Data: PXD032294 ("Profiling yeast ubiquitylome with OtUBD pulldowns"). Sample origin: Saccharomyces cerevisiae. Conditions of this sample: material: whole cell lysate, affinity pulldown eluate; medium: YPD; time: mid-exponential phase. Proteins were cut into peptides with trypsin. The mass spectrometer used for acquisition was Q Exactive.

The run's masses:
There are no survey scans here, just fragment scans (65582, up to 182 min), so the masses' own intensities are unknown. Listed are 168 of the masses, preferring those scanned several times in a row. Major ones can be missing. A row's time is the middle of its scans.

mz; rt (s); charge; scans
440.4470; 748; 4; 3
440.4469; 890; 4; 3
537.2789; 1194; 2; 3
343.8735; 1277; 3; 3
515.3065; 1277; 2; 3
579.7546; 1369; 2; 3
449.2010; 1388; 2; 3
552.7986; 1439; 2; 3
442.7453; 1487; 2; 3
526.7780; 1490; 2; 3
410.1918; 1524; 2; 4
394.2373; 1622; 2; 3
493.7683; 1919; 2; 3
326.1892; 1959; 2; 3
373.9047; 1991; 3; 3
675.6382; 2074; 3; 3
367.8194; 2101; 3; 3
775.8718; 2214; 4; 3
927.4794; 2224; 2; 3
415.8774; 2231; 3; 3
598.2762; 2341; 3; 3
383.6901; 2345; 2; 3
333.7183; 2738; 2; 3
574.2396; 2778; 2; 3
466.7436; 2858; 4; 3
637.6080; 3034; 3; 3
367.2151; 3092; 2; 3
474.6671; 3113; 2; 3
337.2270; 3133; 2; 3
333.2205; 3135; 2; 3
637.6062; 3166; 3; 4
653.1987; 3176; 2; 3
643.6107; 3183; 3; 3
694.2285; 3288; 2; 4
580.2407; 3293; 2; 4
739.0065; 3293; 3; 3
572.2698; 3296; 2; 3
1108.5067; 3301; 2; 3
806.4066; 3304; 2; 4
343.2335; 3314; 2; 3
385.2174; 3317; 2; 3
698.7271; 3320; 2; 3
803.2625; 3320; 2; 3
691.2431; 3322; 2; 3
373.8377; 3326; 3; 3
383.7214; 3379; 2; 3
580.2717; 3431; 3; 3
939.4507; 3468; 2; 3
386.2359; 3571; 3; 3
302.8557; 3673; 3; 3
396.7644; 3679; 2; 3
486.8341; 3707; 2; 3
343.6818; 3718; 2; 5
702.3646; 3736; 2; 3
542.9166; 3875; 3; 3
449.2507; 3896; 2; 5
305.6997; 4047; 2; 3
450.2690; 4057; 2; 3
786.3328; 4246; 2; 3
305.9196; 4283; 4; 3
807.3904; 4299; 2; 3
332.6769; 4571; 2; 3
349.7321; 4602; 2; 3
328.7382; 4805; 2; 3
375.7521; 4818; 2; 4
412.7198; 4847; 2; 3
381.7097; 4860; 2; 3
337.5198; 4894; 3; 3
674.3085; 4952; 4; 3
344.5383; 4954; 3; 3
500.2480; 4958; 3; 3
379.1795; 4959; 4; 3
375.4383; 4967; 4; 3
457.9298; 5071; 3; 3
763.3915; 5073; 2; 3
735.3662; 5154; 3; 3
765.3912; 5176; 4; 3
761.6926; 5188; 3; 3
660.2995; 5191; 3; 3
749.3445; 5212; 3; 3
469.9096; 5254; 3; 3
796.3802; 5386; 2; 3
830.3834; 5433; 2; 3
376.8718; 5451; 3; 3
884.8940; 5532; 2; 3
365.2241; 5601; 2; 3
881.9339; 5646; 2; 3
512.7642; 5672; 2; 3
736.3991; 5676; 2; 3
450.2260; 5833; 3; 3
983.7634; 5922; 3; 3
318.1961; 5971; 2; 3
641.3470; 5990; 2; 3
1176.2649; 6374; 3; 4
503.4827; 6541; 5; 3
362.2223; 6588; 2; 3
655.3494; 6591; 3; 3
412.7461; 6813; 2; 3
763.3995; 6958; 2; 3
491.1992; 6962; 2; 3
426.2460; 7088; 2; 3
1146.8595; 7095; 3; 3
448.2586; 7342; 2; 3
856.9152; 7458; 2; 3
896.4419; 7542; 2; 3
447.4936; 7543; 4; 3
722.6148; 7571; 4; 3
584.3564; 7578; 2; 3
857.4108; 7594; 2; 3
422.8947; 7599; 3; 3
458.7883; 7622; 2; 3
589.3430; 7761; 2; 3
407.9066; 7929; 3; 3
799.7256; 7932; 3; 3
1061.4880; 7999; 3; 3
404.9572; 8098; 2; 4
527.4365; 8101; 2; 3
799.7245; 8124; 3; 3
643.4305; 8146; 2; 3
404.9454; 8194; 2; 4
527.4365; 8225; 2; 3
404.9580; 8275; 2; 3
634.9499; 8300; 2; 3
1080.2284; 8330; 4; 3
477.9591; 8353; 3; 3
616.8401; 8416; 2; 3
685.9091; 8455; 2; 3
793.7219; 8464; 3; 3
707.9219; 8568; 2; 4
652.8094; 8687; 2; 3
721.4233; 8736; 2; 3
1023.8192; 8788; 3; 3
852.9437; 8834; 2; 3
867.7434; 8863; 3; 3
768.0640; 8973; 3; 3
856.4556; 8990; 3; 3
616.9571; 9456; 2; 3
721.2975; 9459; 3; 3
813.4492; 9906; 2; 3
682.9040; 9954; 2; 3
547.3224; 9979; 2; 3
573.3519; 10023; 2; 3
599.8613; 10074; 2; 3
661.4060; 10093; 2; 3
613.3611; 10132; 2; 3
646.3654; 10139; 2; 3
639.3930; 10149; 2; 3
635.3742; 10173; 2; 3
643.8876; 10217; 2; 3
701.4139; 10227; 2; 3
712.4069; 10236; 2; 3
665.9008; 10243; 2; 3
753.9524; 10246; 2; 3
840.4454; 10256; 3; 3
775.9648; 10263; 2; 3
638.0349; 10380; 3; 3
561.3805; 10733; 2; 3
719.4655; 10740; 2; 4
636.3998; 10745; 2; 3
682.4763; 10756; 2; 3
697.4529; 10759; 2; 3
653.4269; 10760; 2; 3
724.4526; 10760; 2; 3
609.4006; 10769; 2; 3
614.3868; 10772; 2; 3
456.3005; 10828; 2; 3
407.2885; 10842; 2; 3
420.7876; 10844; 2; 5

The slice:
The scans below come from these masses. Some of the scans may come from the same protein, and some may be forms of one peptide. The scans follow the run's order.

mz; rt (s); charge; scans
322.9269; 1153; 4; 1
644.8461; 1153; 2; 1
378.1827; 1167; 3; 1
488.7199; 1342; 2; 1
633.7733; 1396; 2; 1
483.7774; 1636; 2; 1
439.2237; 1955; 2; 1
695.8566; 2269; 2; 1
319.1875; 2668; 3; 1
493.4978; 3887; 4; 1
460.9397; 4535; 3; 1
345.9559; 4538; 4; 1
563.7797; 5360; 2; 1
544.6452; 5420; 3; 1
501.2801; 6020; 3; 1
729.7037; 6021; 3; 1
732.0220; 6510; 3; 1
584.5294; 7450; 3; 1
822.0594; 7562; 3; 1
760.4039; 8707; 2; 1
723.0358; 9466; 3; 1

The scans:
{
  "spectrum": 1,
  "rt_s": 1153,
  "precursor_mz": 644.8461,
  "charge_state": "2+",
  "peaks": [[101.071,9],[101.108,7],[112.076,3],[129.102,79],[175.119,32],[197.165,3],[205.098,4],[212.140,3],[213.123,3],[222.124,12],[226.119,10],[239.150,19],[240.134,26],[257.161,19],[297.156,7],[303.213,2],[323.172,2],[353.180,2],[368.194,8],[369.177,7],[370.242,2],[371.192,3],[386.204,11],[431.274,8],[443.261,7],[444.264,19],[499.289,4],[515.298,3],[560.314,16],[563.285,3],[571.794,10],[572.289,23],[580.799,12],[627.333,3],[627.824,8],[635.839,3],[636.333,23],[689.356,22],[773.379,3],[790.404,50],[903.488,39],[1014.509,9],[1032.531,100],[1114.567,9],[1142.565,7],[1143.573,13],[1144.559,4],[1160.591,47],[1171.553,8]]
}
Proposed sequence: KQELTEEQKR - 99%
Assignments: 101.071 (imm. Q) | 101.108 (a1+) | 175.119 (y1+) | 239.150 (b2-H2O+) | 240.134 (b2-NH3+) | 257.161 (b2+) | 303.213 (y2+) | 353.180 (int(QEL-H2O)) | 368.194 (b3-H2O+) | 369.177 (b3-NH3+) | 371.192 (int(QEL)) | 386.204 (b3+) | 431.274 (y3+) | 499.289 (b4+) | 560.314 (y4+) | 571.794 (y9-H2O++) | 572.289 (y9-NH3++) | 580.799 (y9++) | 635.839 (parent-H2O++) | 636.333 (parent-NH3++) | 689.356 (y5+) | 773.379 (y6-NH3+) | 790.404 (y6+) | 903.488 (y7+) | 1032.531 (y8+) | 1114.567 (b9+) | 1143.573 (y9-NH3+) | 1160.591 (y9+)

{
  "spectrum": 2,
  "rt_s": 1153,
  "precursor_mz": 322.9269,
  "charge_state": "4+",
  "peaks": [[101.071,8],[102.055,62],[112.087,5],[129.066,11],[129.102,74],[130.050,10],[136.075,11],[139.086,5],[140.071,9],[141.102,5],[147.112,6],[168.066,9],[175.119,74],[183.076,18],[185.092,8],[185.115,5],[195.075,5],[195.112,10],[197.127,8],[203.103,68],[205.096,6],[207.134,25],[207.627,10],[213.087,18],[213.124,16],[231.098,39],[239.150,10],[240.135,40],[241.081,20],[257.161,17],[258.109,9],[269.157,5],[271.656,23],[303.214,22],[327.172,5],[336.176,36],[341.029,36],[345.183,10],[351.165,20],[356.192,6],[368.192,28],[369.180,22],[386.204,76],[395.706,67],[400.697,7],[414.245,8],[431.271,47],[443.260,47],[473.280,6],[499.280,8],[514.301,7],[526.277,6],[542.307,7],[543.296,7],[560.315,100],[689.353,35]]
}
The same neutral mass as scan 1, in a different charge state and at about the same time. Recurring here: scan 1's b2+, b3+, y1+, y2+, y3+, y4+ and y5+.
Proposed sequence: KQELTEEQKR - 99%
Assignments: 101.071 (imm. Q) | 102.055 (imm. E) | 112.087 (imm. R-NH3) | 175.119 (y1+) | 185.092 (b3-NH3++) | 203.103 (int(TE-CO)) | 207.627 (y3-NH3++) | 213.087 (int(TE-H2O)) | 231.098 (int(TE)) | 239.150 (b2-H2O+) | 240.135 (b2-NH3+) | 257.161 (b2+) | 258.109 (int(QE)) | 271.656 (y4-H2O++) | 303.214 (y2+) | 336.176 (y5-H2O++) | 345.183 (y5++) | 368.192 (b3-H2O+) | 369.180 (b3-NH3+) | 386.204 (b3+) | 395.706 (y6++) | 414.245 (y3-NH3+) | 431.271 (y3+) | 542.307 (y4-H2O+) | 560.315 (y4+) | 689.353 (y5+)

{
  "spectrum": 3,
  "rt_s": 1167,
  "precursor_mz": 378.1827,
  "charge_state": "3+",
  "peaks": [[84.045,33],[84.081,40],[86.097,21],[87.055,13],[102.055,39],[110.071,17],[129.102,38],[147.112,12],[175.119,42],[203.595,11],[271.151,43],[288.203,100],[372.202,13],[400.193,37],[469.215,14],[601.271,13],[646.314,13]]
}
Proposed sequence: RNESNEDIR - 99%
Assignments: 84.045 (imm. E-H2O) | 86.097 (imm. L/I) | 87.055 (imm. N) | 102.055 (imm. E) | 175.119 (y1+) | 271.151 (b2+) | 288.203 (y2+) | 372.202 (a3+) | 400.193 (b3+) | 469.215 (b4-H2O+) | 601.271 (b5+) | 646.314 (y5+)

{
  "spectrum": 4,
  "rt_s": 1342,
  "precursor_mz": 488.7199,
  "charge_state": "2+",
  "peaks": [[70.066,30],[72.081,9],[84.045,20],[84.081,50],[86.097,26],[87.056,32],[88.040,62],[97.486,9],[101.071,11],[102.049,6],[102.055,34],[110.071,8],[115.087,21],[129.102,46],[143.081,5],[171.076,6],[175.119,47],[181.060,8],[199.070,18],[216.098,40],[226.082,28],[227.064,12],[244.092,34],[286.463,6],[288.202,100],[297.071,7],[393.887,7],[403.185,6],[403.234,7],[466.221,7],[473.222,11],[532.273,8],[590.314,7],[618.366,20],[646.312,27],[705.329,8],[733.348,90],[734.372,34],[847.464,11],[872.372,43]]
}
Compared with scan 3, the neutral mass is about 156.10 Da lighter. Shared peaks include that scan's y1+, y2+ and y5+. Moved by the same mass: that scan's b3+ to 244.092 (b2+ here).
Proposed sequence: NESNEDIR - 99%
Assignments: 84.045 (imm. E-H2O) | 86.097 (imm. L/I) | 87.056 (a1+) | 88.040 (imm. D) | 102.055 (imm. E) | 175.119 (y1+) | 216.098 (a2+) | 226.082 (b2-H2O+) | 227.064 (b2-NH3+) | 244.092 (b2+) | 288.202 (y2+) | 403.234 (y3+) | 532.273 (y4+) | 646.312 (y5+) | 733.348 (y6+)

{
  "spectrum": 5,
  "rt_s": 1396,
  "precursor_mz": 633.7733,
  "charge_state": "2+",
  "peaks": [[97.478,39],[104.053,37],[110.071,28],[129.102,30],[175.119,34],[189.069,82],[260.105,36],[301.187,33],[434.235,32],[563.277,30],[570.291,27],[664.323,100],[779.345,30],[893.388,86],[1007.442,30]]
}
Proposed sequence: MGANNDTEGTTR - 99%
Assignments: 104.053 (imm. M) | 175.119 (y1+) | 189.069 (b2+) | 260.105 (b3+) | 434.235 (y4+) | 563.277 (y5+) | 664.323 (y6+) | 779.345 (y7+) | 893.388 (y8+) | 1007.442 (y9+)

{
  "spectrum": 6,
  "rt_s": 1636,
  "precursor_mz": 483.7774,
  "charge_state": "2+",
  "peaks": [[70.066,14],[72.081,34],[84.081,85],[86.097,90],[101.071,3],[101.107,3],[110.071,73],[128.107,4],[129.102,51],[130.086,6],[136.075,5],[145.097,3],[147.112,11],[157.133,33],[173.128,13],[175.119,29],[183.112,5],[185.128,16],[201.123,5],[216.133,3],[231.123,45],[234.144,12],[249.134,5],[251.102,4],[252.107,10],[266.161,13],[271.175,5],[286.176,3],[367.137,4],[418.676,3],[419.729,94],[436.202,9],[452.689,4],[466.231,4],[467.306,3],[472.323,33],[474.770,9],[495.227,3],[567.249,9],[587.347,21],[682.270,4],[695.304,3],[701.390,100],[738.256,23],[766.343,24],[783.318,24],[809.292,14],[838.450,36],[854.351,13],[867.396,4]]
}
Proposed sequence: KHNDALLR - 99%
Assignments: 84.081 (imm. K-NH3) | 86.097 (imm. L/I) | 101.107 (a1+) | 110.071 (imm. H) | 157.133 (int(AL-CO)) | 175.119 (y1+) | 185.128 (int(AL)) | 249.134 (b2-NH3+) | 252.107 (int(HN)) | 266.161 (b2+) | 271.175 (y2-NH3+) | 367.137 (int(HND)) | 419.729 (y7++) | 472.323 (y4+) | 474.770 (parent-H2O++) | 495.227 (b4+) | 587.347 (y5+) | 701.390 (y6+) | 838.450 (y7+)

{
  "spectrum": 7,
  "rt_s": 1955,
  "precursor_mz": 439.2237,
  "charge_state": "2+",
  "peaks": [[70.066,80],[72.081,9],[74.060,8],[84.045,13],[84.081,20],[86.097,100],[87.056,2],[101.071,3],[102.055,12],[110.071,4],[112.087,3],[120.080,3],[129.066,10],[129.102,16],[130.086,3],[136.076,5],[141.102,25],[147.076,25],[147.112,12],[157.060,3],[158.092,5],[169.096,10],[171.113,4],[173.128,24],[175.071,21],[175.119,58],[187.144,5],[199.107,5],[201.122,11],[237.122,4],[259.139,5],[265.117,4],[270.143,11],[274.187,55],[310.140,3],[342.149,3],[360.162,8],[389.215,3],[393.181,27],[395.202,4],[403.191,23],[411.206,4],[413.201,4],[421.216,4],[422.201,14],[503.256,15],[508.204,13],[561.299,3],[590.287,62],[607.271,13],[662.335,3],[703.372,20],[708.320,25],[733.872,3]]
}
Proposed sequence: SSLSNDVR - 99%
Assignments: 72.081 (imm. V) | 86.097 (imm. L/I) | 87.056 (imm. N) | 112.087 (imm. R-NH3) | 147.076 (a2+) | 157.060 (b2-H2O+) | 158.092 (y1-NH3+) | 173.128 (int(SL-CO)) | 175.071 (b2+) | 175.119 (y1+) | 201.122 (int(SL)) | 270.143 (b3-H2O+) | 274.187 (y2+) | 389.215 (y3+) | 503.256 (y4+) | 590.287 (y5+) | 703.372 (y6+)

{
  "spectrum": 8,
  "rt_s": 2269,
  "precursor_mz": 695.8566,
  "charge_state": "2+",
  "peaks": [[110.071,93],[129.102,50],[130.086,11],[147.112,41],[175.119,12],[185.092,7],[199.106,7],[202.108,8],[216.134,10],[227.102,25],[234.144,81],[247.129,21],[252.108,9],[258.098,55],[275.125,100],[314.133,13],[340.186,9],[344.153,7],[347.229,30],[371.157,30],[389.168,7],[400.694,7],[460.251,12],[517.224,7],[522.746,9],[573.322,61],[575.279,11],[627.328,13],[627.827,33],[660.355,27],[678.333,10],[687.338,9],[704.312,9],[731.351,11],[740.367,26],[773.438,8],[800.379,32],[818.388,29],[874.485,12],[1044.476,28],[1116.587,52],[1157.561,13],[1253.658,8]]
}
Proposed sequence: HHNQTLSPEISK - 99%
Assignments: 110.071 (imm. H) | 129.102 (y1-H2O+) | 130.086 (y1-NH3+) | 147.112 (y1+) | 185.092 (int(SP)) | 199.106 (int(PE-CO)) | 216.134 (y2-H2O+) | 227.102 (int(PE)) | 234.144 (y2+) | 247.129 (a2+) | 252.108 (int(HN)) | 275.125 (b2+) | 314.133 (int(SPE)) | 340.186 (int(PEI)) | 344.153 (int(NQT)) | 347.229 (y3+) | 371.157 (b3-H2O+) | 389.168 (b3+) | 400.694 (b7-H2O++) | 517.224 (b4+) | 522.746 (b9++) | 573.322 (y5+) | 627.328 (y11++) | 660.355 (y6+) | 687.338 (parent-NH3++) | 731.351 (b6+) | 773.438 (y7+) | 800.379 (b7-H2O+) | 818.388 (b7+) | 874.485 (y8+) | 1044.476 (b9+) | 1116.587 (y10+) | 1157.561 (b10+)

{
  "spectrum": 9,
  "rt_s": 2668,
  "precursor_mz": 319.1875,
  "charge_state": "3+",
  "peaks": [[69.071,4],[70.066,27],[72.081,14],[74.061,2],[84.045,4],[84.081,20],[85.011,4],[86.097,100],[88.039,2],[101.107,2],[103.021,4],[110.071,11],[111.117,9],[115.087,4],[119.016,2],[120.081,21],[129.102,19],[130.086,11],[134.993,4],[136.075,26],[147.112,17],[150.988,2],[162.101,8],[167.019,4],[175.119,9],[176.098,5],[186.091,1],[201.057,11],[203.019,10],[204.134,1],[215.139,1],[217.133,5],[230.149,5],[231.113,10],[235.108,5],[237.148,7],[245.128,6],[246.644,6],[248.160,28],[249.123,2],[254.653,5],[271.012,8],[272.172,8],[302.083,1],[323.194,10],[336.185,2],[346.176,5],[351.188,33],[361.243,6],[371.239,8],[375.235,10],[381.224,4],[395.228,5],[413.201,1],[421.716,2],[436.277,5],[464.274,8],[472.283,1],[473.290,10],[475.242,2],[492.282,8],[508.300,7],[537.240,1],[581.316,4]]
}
Proposed sequence: RGHLPFTK - 99%
Assignments: 70.066 (imm. P) | 74.061 (y1++) | 84.081 (imm. K-NH3) | 86.097 (imm. L/I) | 101.107 (imm. K) | 110.071 (imm. H) | 120.081 (imm. F) | 129.102 (y1-H2O+) | 130.086 (y1-NH3+) | 147.112 (y1+) | 176.098 (b3++) | 217.133 (int(PF-CO)) | 230.149 (y2-H2O+) | 231.113 (int(FT-H2O)) | 245.128 (int(PF)) | 246.644 (y4++) | 248.160 (y2+) | 249.123 (int(FT)) | 323.194 (a3+) | 346.176 (int(PFT)) | 351.188 (b3+) | 395.228 (y3+) | 436.277 (a4+) | 464.274 (b4+) | 492.282 (y4+)

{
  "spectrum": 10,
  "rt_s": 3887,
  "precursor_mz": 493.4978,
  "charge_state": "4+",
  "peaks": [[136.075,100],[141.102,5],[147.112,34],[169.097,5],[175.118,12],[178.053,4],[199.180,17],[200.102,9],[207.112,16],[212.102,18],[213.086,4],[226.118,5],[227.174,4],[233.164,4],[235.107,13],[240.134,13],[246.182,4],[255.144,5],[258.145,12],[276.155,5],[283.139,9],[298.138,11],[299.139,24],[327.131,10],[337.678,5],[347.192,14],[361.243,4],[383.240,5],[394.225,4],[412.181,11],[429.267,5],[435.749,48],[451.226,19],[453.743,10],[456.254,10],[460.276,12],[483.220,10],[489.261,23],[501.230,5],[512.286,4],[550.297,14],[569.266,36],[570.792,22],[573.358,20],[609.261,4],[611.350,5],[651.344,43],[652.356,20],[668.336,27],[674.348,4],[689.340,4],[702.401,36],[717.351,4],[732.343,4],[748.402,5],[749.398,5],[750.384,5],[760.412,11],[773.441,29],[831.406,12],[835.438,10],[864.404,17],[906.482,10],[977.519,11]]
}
Proposed sequence: NKGGPDVYYAASHVEHVK - 99%
Assignments: 136.075 (imm. Y) | 147.112 (y1+) | 212.102 (int(GGP)) | 226.118 (b2-NH3+) | 246.182 (y2+) | 283.139 (b3-NH3+) | 327.131 (int(GGPD)) | 383.240 (y3+) | 453.743 (y8++) | 489.261 (y9++) | 512.286 (y4+) | 569.266 (b6+) | 570.792 (y10++) | 611.350 (y5+) | 668.336 (b7+) | 748.402 (y6+) | 831.406 (b8+) | 835.438 (y7+) | 906.482 (y8+) | 977.519 (y9+)

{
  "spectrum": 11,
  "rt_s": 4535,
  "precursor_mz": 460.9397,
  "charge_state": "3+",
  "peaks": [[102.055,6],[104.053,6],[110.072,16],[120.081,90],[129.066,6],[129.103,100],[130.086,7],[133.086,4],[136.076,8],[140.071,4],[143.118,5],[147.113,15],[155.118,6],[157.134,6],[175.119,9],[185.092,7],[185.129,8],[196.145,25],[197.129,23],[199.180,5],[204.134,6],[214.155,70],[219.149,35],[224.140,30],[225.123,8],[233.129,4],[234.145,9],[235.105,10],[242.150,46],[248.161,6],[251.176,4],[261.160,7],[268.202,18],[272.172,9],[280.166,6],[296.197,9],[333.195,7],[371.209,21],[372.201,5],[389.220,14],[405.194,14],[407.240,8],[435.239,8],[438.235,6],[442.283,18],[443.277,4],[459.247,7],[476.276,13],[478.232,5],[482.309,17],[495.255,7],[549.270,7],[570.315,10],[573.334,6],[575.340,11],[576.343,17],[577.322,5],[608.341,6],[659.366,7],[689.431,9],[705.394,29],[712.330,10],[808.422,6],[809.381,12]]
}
Proposed sequence: IKPSLHPGISFGK - 99%
Assignments: 110.072 (imm. H) | 120.081 (imm. F) | 129.103 (y1-H2O+) | 130.086 (y1-NH3+) | 147.113 (y1+) | 204.134 (y2+) | 333.195 (y3-H2O+) | 435.239 (int(PSLH)) | 438.235 (y4+) | 570.315 (y11++) | 608.341 (y6+) | 705.394 (y7+)

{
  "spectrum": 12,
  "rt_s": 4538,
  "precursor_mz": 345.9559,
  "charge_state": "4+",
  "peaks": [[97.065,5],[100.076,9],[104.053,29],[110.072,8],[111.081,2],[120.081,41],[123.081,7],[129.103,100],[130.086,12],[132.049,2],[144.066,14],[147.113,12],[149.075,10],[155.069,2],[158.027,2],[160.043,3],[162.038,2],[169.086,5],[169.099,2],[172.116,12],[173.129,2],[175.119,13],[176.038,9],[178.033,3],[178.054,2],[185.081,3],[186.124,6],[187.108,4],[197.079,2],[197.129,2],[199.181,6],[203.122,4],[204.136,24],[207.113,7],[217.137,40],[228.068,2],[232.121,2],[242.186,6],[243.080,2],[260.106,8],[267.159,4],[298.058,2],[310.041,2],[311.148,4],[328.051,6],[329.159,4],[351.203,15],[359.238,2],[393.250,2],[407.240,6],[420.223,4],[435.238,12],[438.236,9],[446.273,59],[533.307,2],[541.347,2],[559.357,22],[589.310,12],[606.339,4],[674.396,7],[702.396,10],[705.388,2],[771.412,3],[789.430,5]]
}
Same neutral mass as scan 11, in a different charge state and at about the same time. The peaks in common include that scan's y1+, y2+, y4+ and y7+.
Proposed sequence: IKPSLHPGISFGK - 99%
Assignments: 110.072 (imm. H) | 120.081 (imm. F) | 129.103 (y1-H2O+) | 130.086 (y1-NH3+) | 147.113 (y1+) | 186.124 (y2-H2O+) | 187.108 (y2-NH3+) | 204.136 (y2+) | 242.186 (b2+) | 267.159 (y5-H2O++) | 351.203 (y3+) | 407.240 (b8-NH3++) | 420.223 (y4-H2O+) | 435.238 (int(PSLH)) | 438.236 (y4+) | 533.307 (y5-H2O+) | 589.310 (int(PSLHPG)) | 705.388 (y7+)

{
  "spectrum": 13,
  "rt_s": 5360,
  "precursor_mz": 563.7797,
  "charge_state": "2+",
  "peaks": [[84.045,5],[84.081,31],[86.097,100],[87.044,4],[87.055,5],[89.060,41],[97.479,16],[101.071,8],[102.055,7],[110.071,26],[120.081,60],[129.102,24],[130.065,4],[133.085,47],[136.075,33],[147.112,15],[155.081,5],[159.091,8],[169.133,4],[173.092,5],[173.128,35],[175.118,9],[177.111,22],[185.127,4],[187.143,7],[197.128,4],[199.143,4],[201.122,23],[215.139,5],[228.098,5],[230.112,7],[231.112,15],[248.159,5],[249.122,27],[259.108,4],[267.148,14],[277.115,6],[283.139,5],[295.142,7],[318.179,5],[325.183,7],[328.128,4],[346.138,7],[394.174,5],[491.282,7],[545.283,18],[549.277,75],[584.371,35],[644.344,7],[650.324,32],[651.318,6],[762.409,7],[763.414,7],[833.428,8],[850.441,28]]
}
Proposed sequence: EFSLTPYNR - 99%
Assignments: 84.045 (imm. E-H2O) | 86.097 (imm. L/I) | 87.055 (imm. N) | 102.055 (a1+) | 120.081 (imm. F) | 136.075 (imm. Y) | 173.128 (int(SL-CO)) | 175.118 (y1+) | 187.143 (int(LT-CO)) | 197.128 (int(LT-H2O)) | 201.122 (int(SL)) | 215.139 (int(LT)) | 249.122 (a2+) | 259.108 (b2-H2O+) | 277.115 (b2+) | 346.138 (b3-H2O+) | 549.277 (y4+) | 650.324 (y5+) | 763.414 (y6+) | 850.441 (y7+)

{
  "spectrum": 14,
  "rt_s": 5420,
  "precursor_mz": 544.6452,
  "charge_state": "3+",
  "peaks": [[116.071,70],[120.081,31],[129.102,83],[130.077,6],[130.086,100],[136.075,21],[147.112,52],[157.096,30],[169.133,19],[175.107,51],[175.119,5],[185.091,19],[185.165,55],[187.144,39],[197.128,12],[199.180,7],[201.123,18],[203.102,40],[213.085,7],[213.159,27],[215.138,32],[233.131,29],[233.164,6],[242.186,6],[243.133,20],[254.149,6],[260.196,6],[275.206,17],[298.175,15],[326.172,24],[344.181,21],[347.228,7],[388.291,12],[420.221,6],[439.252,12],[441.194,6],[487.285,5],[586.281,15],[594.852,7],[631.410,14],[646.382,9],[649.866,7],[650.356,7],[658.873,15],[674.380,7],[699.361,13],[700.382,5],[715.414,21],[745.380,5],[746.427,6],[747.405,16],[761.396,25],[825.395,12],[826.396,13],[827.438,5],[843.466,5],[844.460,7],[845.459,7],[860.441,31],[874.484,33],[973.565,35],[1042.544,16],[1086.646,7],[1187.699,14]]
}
Proposed sequence: TTLETILNDKDIKK - 99%
Assignments: 129.102 (y1-H2O+) | 130.086 (y1-NH3+) | 147.112 (y1+) | 175.107 (a2+) | 185.091 (b2-H2O+) | 203.102 (b2+) | 275.206 (y2+) | 298.175 (b3-H2O+) | 326.172 (int(TLE-H2O)) | 344.181 (int(TLE)) | 388.291 (y3+) | 487.285 (y8++) | 631.410 (y5+) | 649.866 (y11-H2O++) | 650.356 (y11-NH3++) | 658.873 (y11++) | 715.414 (y12++) | 973.565 (y8+) | 1086.646 (y9+) | 1187.699 (y10+)

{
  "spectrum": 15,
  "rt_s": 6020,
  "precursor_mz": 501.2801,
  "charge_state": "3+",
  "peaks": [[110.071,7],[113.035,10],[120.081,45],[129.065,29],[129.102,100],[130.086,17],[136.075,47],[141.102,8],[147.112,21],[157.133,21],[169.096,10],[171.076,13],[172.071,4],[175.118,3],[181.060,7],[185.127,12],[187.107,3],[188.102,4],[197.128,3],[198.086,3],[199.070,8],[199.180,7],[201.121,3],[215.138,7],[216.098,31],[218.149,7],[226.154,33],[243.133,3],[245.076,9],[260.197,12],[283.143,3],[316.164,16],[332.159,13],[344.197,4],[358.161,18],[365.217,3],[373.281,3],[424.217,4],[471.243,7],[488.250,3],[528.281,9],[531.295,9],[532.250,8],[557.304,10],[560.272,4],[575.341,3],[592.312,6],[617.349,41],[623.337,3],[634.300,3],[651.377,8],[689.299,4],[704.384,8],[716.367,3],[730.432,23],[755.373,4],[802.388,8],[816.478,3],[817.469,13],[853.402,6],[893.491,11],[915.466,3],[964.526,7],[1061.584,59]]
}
Proposed sequence: TNPKPAYIDELIK - 99%
Assignments: 129.102 (y1-H2O+) | 130.086 (y1-NH3+) | 136.075 (imm. Y) | 147.112 (y1+) | 188.102 (a2+) | 198.086 (b2-H2O+) | 199.070 (b2-NH3+) | 216.098 (b2+) | 260.197 (y2+) | 332.159 (int(PAY)) | 358.161 (int(IDE)) | 373.281 (y3+) | 424.217 (b4-NH3+) | 471.243 (int(IDEL)) | 531.295 (y9++) | 557.304 (int(PKPAY)) | 560.272 (int(PAYID)) | 592.312 (b6-NH3+) | 617.349 (y5+) | 730.432 (y6+) | 755.373 (b7-NH3+) | 893.491 (y7+) | 964.526 (y8+) | 1061.584 (y9+)

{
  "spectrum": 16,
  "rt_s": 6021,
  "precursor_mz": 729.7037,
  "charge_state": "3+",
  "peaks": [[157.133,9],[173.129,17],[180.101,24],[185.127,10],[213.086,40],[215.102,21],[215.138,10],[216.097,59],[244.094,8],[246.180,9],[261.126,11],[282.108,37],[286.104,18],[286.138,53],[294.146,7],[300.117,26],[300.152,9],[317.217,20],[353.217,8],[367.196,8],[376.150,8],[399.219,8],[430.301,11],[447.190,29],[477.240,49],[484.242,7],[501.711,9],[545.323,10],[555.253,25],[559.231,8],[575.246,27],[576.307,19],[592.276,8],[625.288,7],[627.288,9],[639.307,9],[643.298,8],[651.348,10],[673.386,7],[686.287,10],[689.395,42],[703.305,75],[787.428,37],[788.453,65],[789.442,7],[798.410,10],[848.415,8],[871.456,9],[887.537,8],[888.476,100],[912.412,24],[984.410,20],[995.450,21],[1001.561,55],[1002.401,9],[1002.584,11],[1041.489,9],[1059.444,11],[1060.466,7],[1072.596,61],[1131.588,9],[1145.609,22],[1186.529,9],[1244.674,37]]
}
Proposed sequence: LM[+15.9949]DAQQPDSIAITNQDLAVK - 99%
Assignments: 246.180 (y2+) | 261.126 (b2+) | 282.108 (int(PDS-H2O)) | 300.117 (int(PDS)) | 300.152 (int(DLA)) | 317.217 (y3+) | 376.150 (b3+) | 430.301 (y4+) | 447.190 (b4+) | 484.242 (int(PDSIA)) | 545.323 (y5+) | 575.246 (b5+) | 639.307 (b6-CH4SO+) | 673.386 (y6+) | 703.305 (b6+) | 787.428 (y7+) | 798.410 (y15-NH3++) | 871.456 (y8-NH3+) | 888.476 (y8+) | 984.410 (b9-H2O+) | 1001.561 (y9+) | 1072.596 (y10+) | 1186.529 (b11+)
Apparently also in the isolation window: VDALM[+15.9949]DEINFM[+15.9949]K, 2+, precursor 729.34. Ions: 215.102 (b2+) | 286.138 (b3+) | 294.146 (y2+) | 399.219 (b4+) | 555.253 (y4+) | 912.412 (y7+) | 1059.444 (y8+)

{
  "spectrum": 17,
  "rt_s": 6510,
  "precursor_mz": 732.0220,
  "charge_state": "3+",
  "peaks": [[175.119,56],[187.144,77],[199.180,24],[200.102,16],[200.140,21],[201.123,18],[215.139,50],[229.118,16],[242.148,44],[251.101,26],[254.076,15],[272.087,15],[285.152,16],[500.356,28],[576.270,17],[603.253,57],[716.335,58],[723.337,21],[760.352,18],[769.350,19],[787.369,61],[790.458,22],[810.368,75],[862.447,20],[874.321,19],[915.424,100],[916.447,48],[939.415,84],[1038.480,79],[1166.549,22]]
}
Proposed sequence: SHTNYLAQLQVESFNSNNK - 99%
Assignments: 200.102 (int(AQ)) | 201.123 (int(VE-CO)) | 229.118 (int(VE)) | 242.148 (int(QL)) | 576.270 (y5+) | 603.253 (b5+) | 716.335 (b6+) | 723.337 (y6+) | 769.350 (b7-H2O+) | 787.369 (b7+) | 810.368 (y7+) | 915.424 (b8+) | 939.415 (y8+) | 1038.480 (y9+) | 1166.549 (y10+)

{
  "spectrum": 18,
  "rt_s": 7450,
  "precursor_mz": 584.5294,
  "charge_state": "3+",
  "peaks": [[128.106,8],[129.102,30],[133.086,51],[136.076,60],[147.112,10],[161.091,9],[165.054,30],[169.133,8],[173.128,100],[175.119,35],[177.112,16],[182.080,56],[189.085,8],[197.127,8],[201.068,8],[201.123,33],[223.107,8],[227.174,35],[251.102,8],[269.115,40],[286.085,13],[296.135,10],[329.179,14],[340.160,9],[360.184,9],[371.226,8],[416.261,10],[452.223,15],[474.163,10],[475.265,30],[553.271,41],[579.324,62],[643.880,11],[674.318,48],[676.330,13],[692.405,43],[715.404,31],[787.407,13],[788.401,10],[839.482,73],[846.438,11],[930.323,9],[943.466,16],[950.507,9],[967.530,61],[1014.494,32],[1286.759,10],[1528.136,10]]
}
Proposed sequence: no reliable match

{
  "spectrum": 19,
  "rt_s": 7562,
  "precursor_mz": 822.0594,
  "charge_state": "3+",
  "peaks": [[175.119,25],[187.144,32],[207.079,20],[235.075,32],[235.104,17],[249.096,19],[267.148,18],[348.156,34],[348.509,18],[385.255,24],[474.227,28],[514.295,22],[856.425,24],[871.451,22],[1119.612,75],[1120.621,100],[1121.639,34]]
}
Proposed sequence: M[+15.9949]SLQEFLENNEGIDNGRDLPR selected as M+1 - 75%
Assignments: 175.119 (y1+) | 207.079 (a2+) | 235.075 (b2+) | 348.156 (b3+) | 385.255 (y3+) | 856.425 (y15++)

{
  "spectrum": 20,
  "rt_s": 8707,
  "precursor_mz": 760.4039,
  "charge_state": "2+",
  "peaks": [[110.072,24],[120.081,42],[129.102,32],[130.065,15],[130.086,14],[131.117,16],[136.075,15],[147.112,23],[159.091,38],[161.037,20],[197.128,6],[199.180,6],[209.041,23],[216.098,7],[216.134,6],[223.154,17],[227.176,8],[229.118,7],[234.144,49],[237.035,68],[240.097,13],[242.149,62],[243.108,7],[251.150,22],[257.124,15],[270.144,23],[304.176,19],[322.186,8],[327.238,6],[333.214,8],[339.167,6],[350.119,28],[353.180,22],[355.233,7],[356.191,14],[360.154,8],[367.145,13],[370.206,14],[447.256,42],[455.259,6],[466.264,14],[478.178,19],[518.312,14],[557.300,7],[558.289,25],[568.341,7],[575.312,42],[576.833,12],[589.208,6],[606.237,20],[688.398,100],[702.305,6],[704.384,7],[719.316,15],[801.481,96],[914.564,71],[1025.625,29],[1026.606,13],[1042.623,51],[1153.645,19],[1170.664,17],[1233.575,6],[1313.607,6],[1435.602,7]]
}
Proposed sequence: SC[+45.9877]LQQLILQNVSK - 99%
Assignments: 129.102 (y1-H2O+) | 130.086 (y1-NH3+) | 147.112 (y1+) | 199.180 (int(LI-CO)) | 209.041 (a2+) | 216.134 (y2-H2O+) | 227.176 (int(LI)) | 234.144 (y2+) | 237.035 (b2+) | 242.149 (int(LQ)) | 243.108 (int(QN)) | 257.124 (int(QQ)) | 333.214 (y3+) | 350.119 (b3+) | 355.233 (int(QLI)) | 356.191 (int(LQN)) | 370.206 (int(LQQ)) | 447.256 (y4+) | 455.259 (int(LQNV)) | 478.178 (b4+) | 557.300 (y5-H2O+) | 558.289 (y5-NH3+) | 575.312 (y5+) | 576.833 (y10-H2O++) | 589.208 (b5-NH3+) | 606.237 (b5+) | 688.398 (y6+) | 719.316 (b6+) | 801.481 (y7+) | 914.564 (y8+) | 1042.623 (y9+) | 1153.645 (y10-NH3+)

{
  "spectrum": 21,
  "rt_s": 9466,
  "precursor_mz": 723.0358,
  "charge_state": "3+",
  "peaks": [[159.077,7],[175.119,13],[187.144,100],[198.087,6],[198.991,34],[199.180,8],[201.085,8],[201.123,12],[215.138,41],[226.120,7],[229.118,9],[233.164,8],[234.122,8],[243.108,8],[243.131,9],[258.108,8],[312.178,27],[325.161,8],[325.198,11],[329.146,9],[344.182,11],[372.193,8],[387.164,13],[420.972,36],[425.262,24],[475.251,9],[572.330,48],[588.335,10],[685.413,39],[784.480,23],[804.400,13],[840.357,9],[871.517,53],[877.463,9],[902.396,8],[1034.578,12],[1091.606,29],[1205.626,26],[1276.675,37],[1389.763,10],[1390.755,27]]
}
Proposed sequence: GASSAEQFLANGYSVIFLHR - 99%
Assignments: 159.077 (int(AS)) | 175.119 (y1+) | 198.087 (b3-H2O+) | 201.085 (int(AE)) | 243.108 (int(ANG)) | 258.108 (int(EQ)) | 312.178 (y2+) | 329.146 (int(AEQ)) | 425.262 (y3+) | 572.330 (y4+) | 685.413 (y5+) | 784.480 (y6+) | 871.517 (y7+) | 1034.578 (y8+) | 1091.606 (y9+) | 1276.675 (y11+) | 1389.763 (y12+)

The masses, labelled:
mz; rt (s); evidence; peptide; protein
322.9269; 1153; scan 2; KQELTEEQKR; FTR1
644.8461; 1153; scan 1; KQELTEEQKR; FTR1
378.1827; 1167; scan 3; RNESNEDIR; SEC7
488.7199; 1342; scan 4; NESNEDIR; SEC7
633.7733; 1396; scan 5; MGANNDTEGTTR; CAB2
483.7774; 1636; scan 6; KHNDALLR; SEC7
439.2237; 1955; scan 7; SSLSNDVR; SEC7
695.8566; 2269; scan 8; HHNQTLSPEISK; SEC7
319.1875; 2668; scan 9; RGHLPFTK; FTR1
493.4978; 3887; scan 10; NKGGPDVYYAASHVEHVK; SEC7
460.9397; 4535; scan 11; IKPSLHPGISFGK; ALR1
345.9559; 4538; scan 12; IKPSLHPGISFGK; ALR1
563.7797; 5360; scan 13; EFSLTPYNR; CAB2
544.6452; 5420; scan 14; TTLETILNDKDIKK; SEC7
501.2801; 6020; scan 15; TNPKPAYIDELIK; CAB2
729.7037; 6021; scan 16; LM[+15.9949]DAQQPDSIAITNQDLAVK; SEC7
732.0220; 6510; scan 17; SHTNYLAQLQVESFNSNNK; ALR1
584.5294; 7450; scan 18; no label; -
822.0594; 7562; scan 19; M[+15.9949]SLQEFLENNEGIDNGRDLPR selected as M+1 (uncertain); SEC7, if the peptide is right
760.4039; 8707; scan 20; SC[+45.9877]LQQLILQNVSK; SEC7
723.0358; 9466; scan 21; GASSAEQFLANGYSVIFLHR; CAB2

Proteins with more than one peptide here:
- Scans 1, 2 and 9: 2 peptides of Plasma membrane iron permease (FTR1, P40088). These scans cover residues 318-325 and 343-352 of its 404 residues.
- Scans 3, 4, 6, 7, 8, 10, 14, 16 and 20: 9 peptides of ADP-ribosylation factor guanine nucleotide-exchange factor SEC7 (SEC7, P11075). These scans cover residues 229-242, 479-498, 779-786, 1069-1086, 1249-1260, 1519-1526, 1662-1674 and 1801-1809 of its 2009 residues. Scan 19 may belong here too.
- Scans 5, 13, 15 and 21: 4 peptides of Phosphopantothenate--cysteine ligase CAB2 (CAB2, P40506). These scans cover residues 46-58, 104-132 and 235-246 of its 365 residues.
- Scans 11, 12 and 17: 2 peptides of Magnesium transporter ALR1 (ALR1, Q08269). These scans cover residues 374-386 and 717-735 of its 859 residues.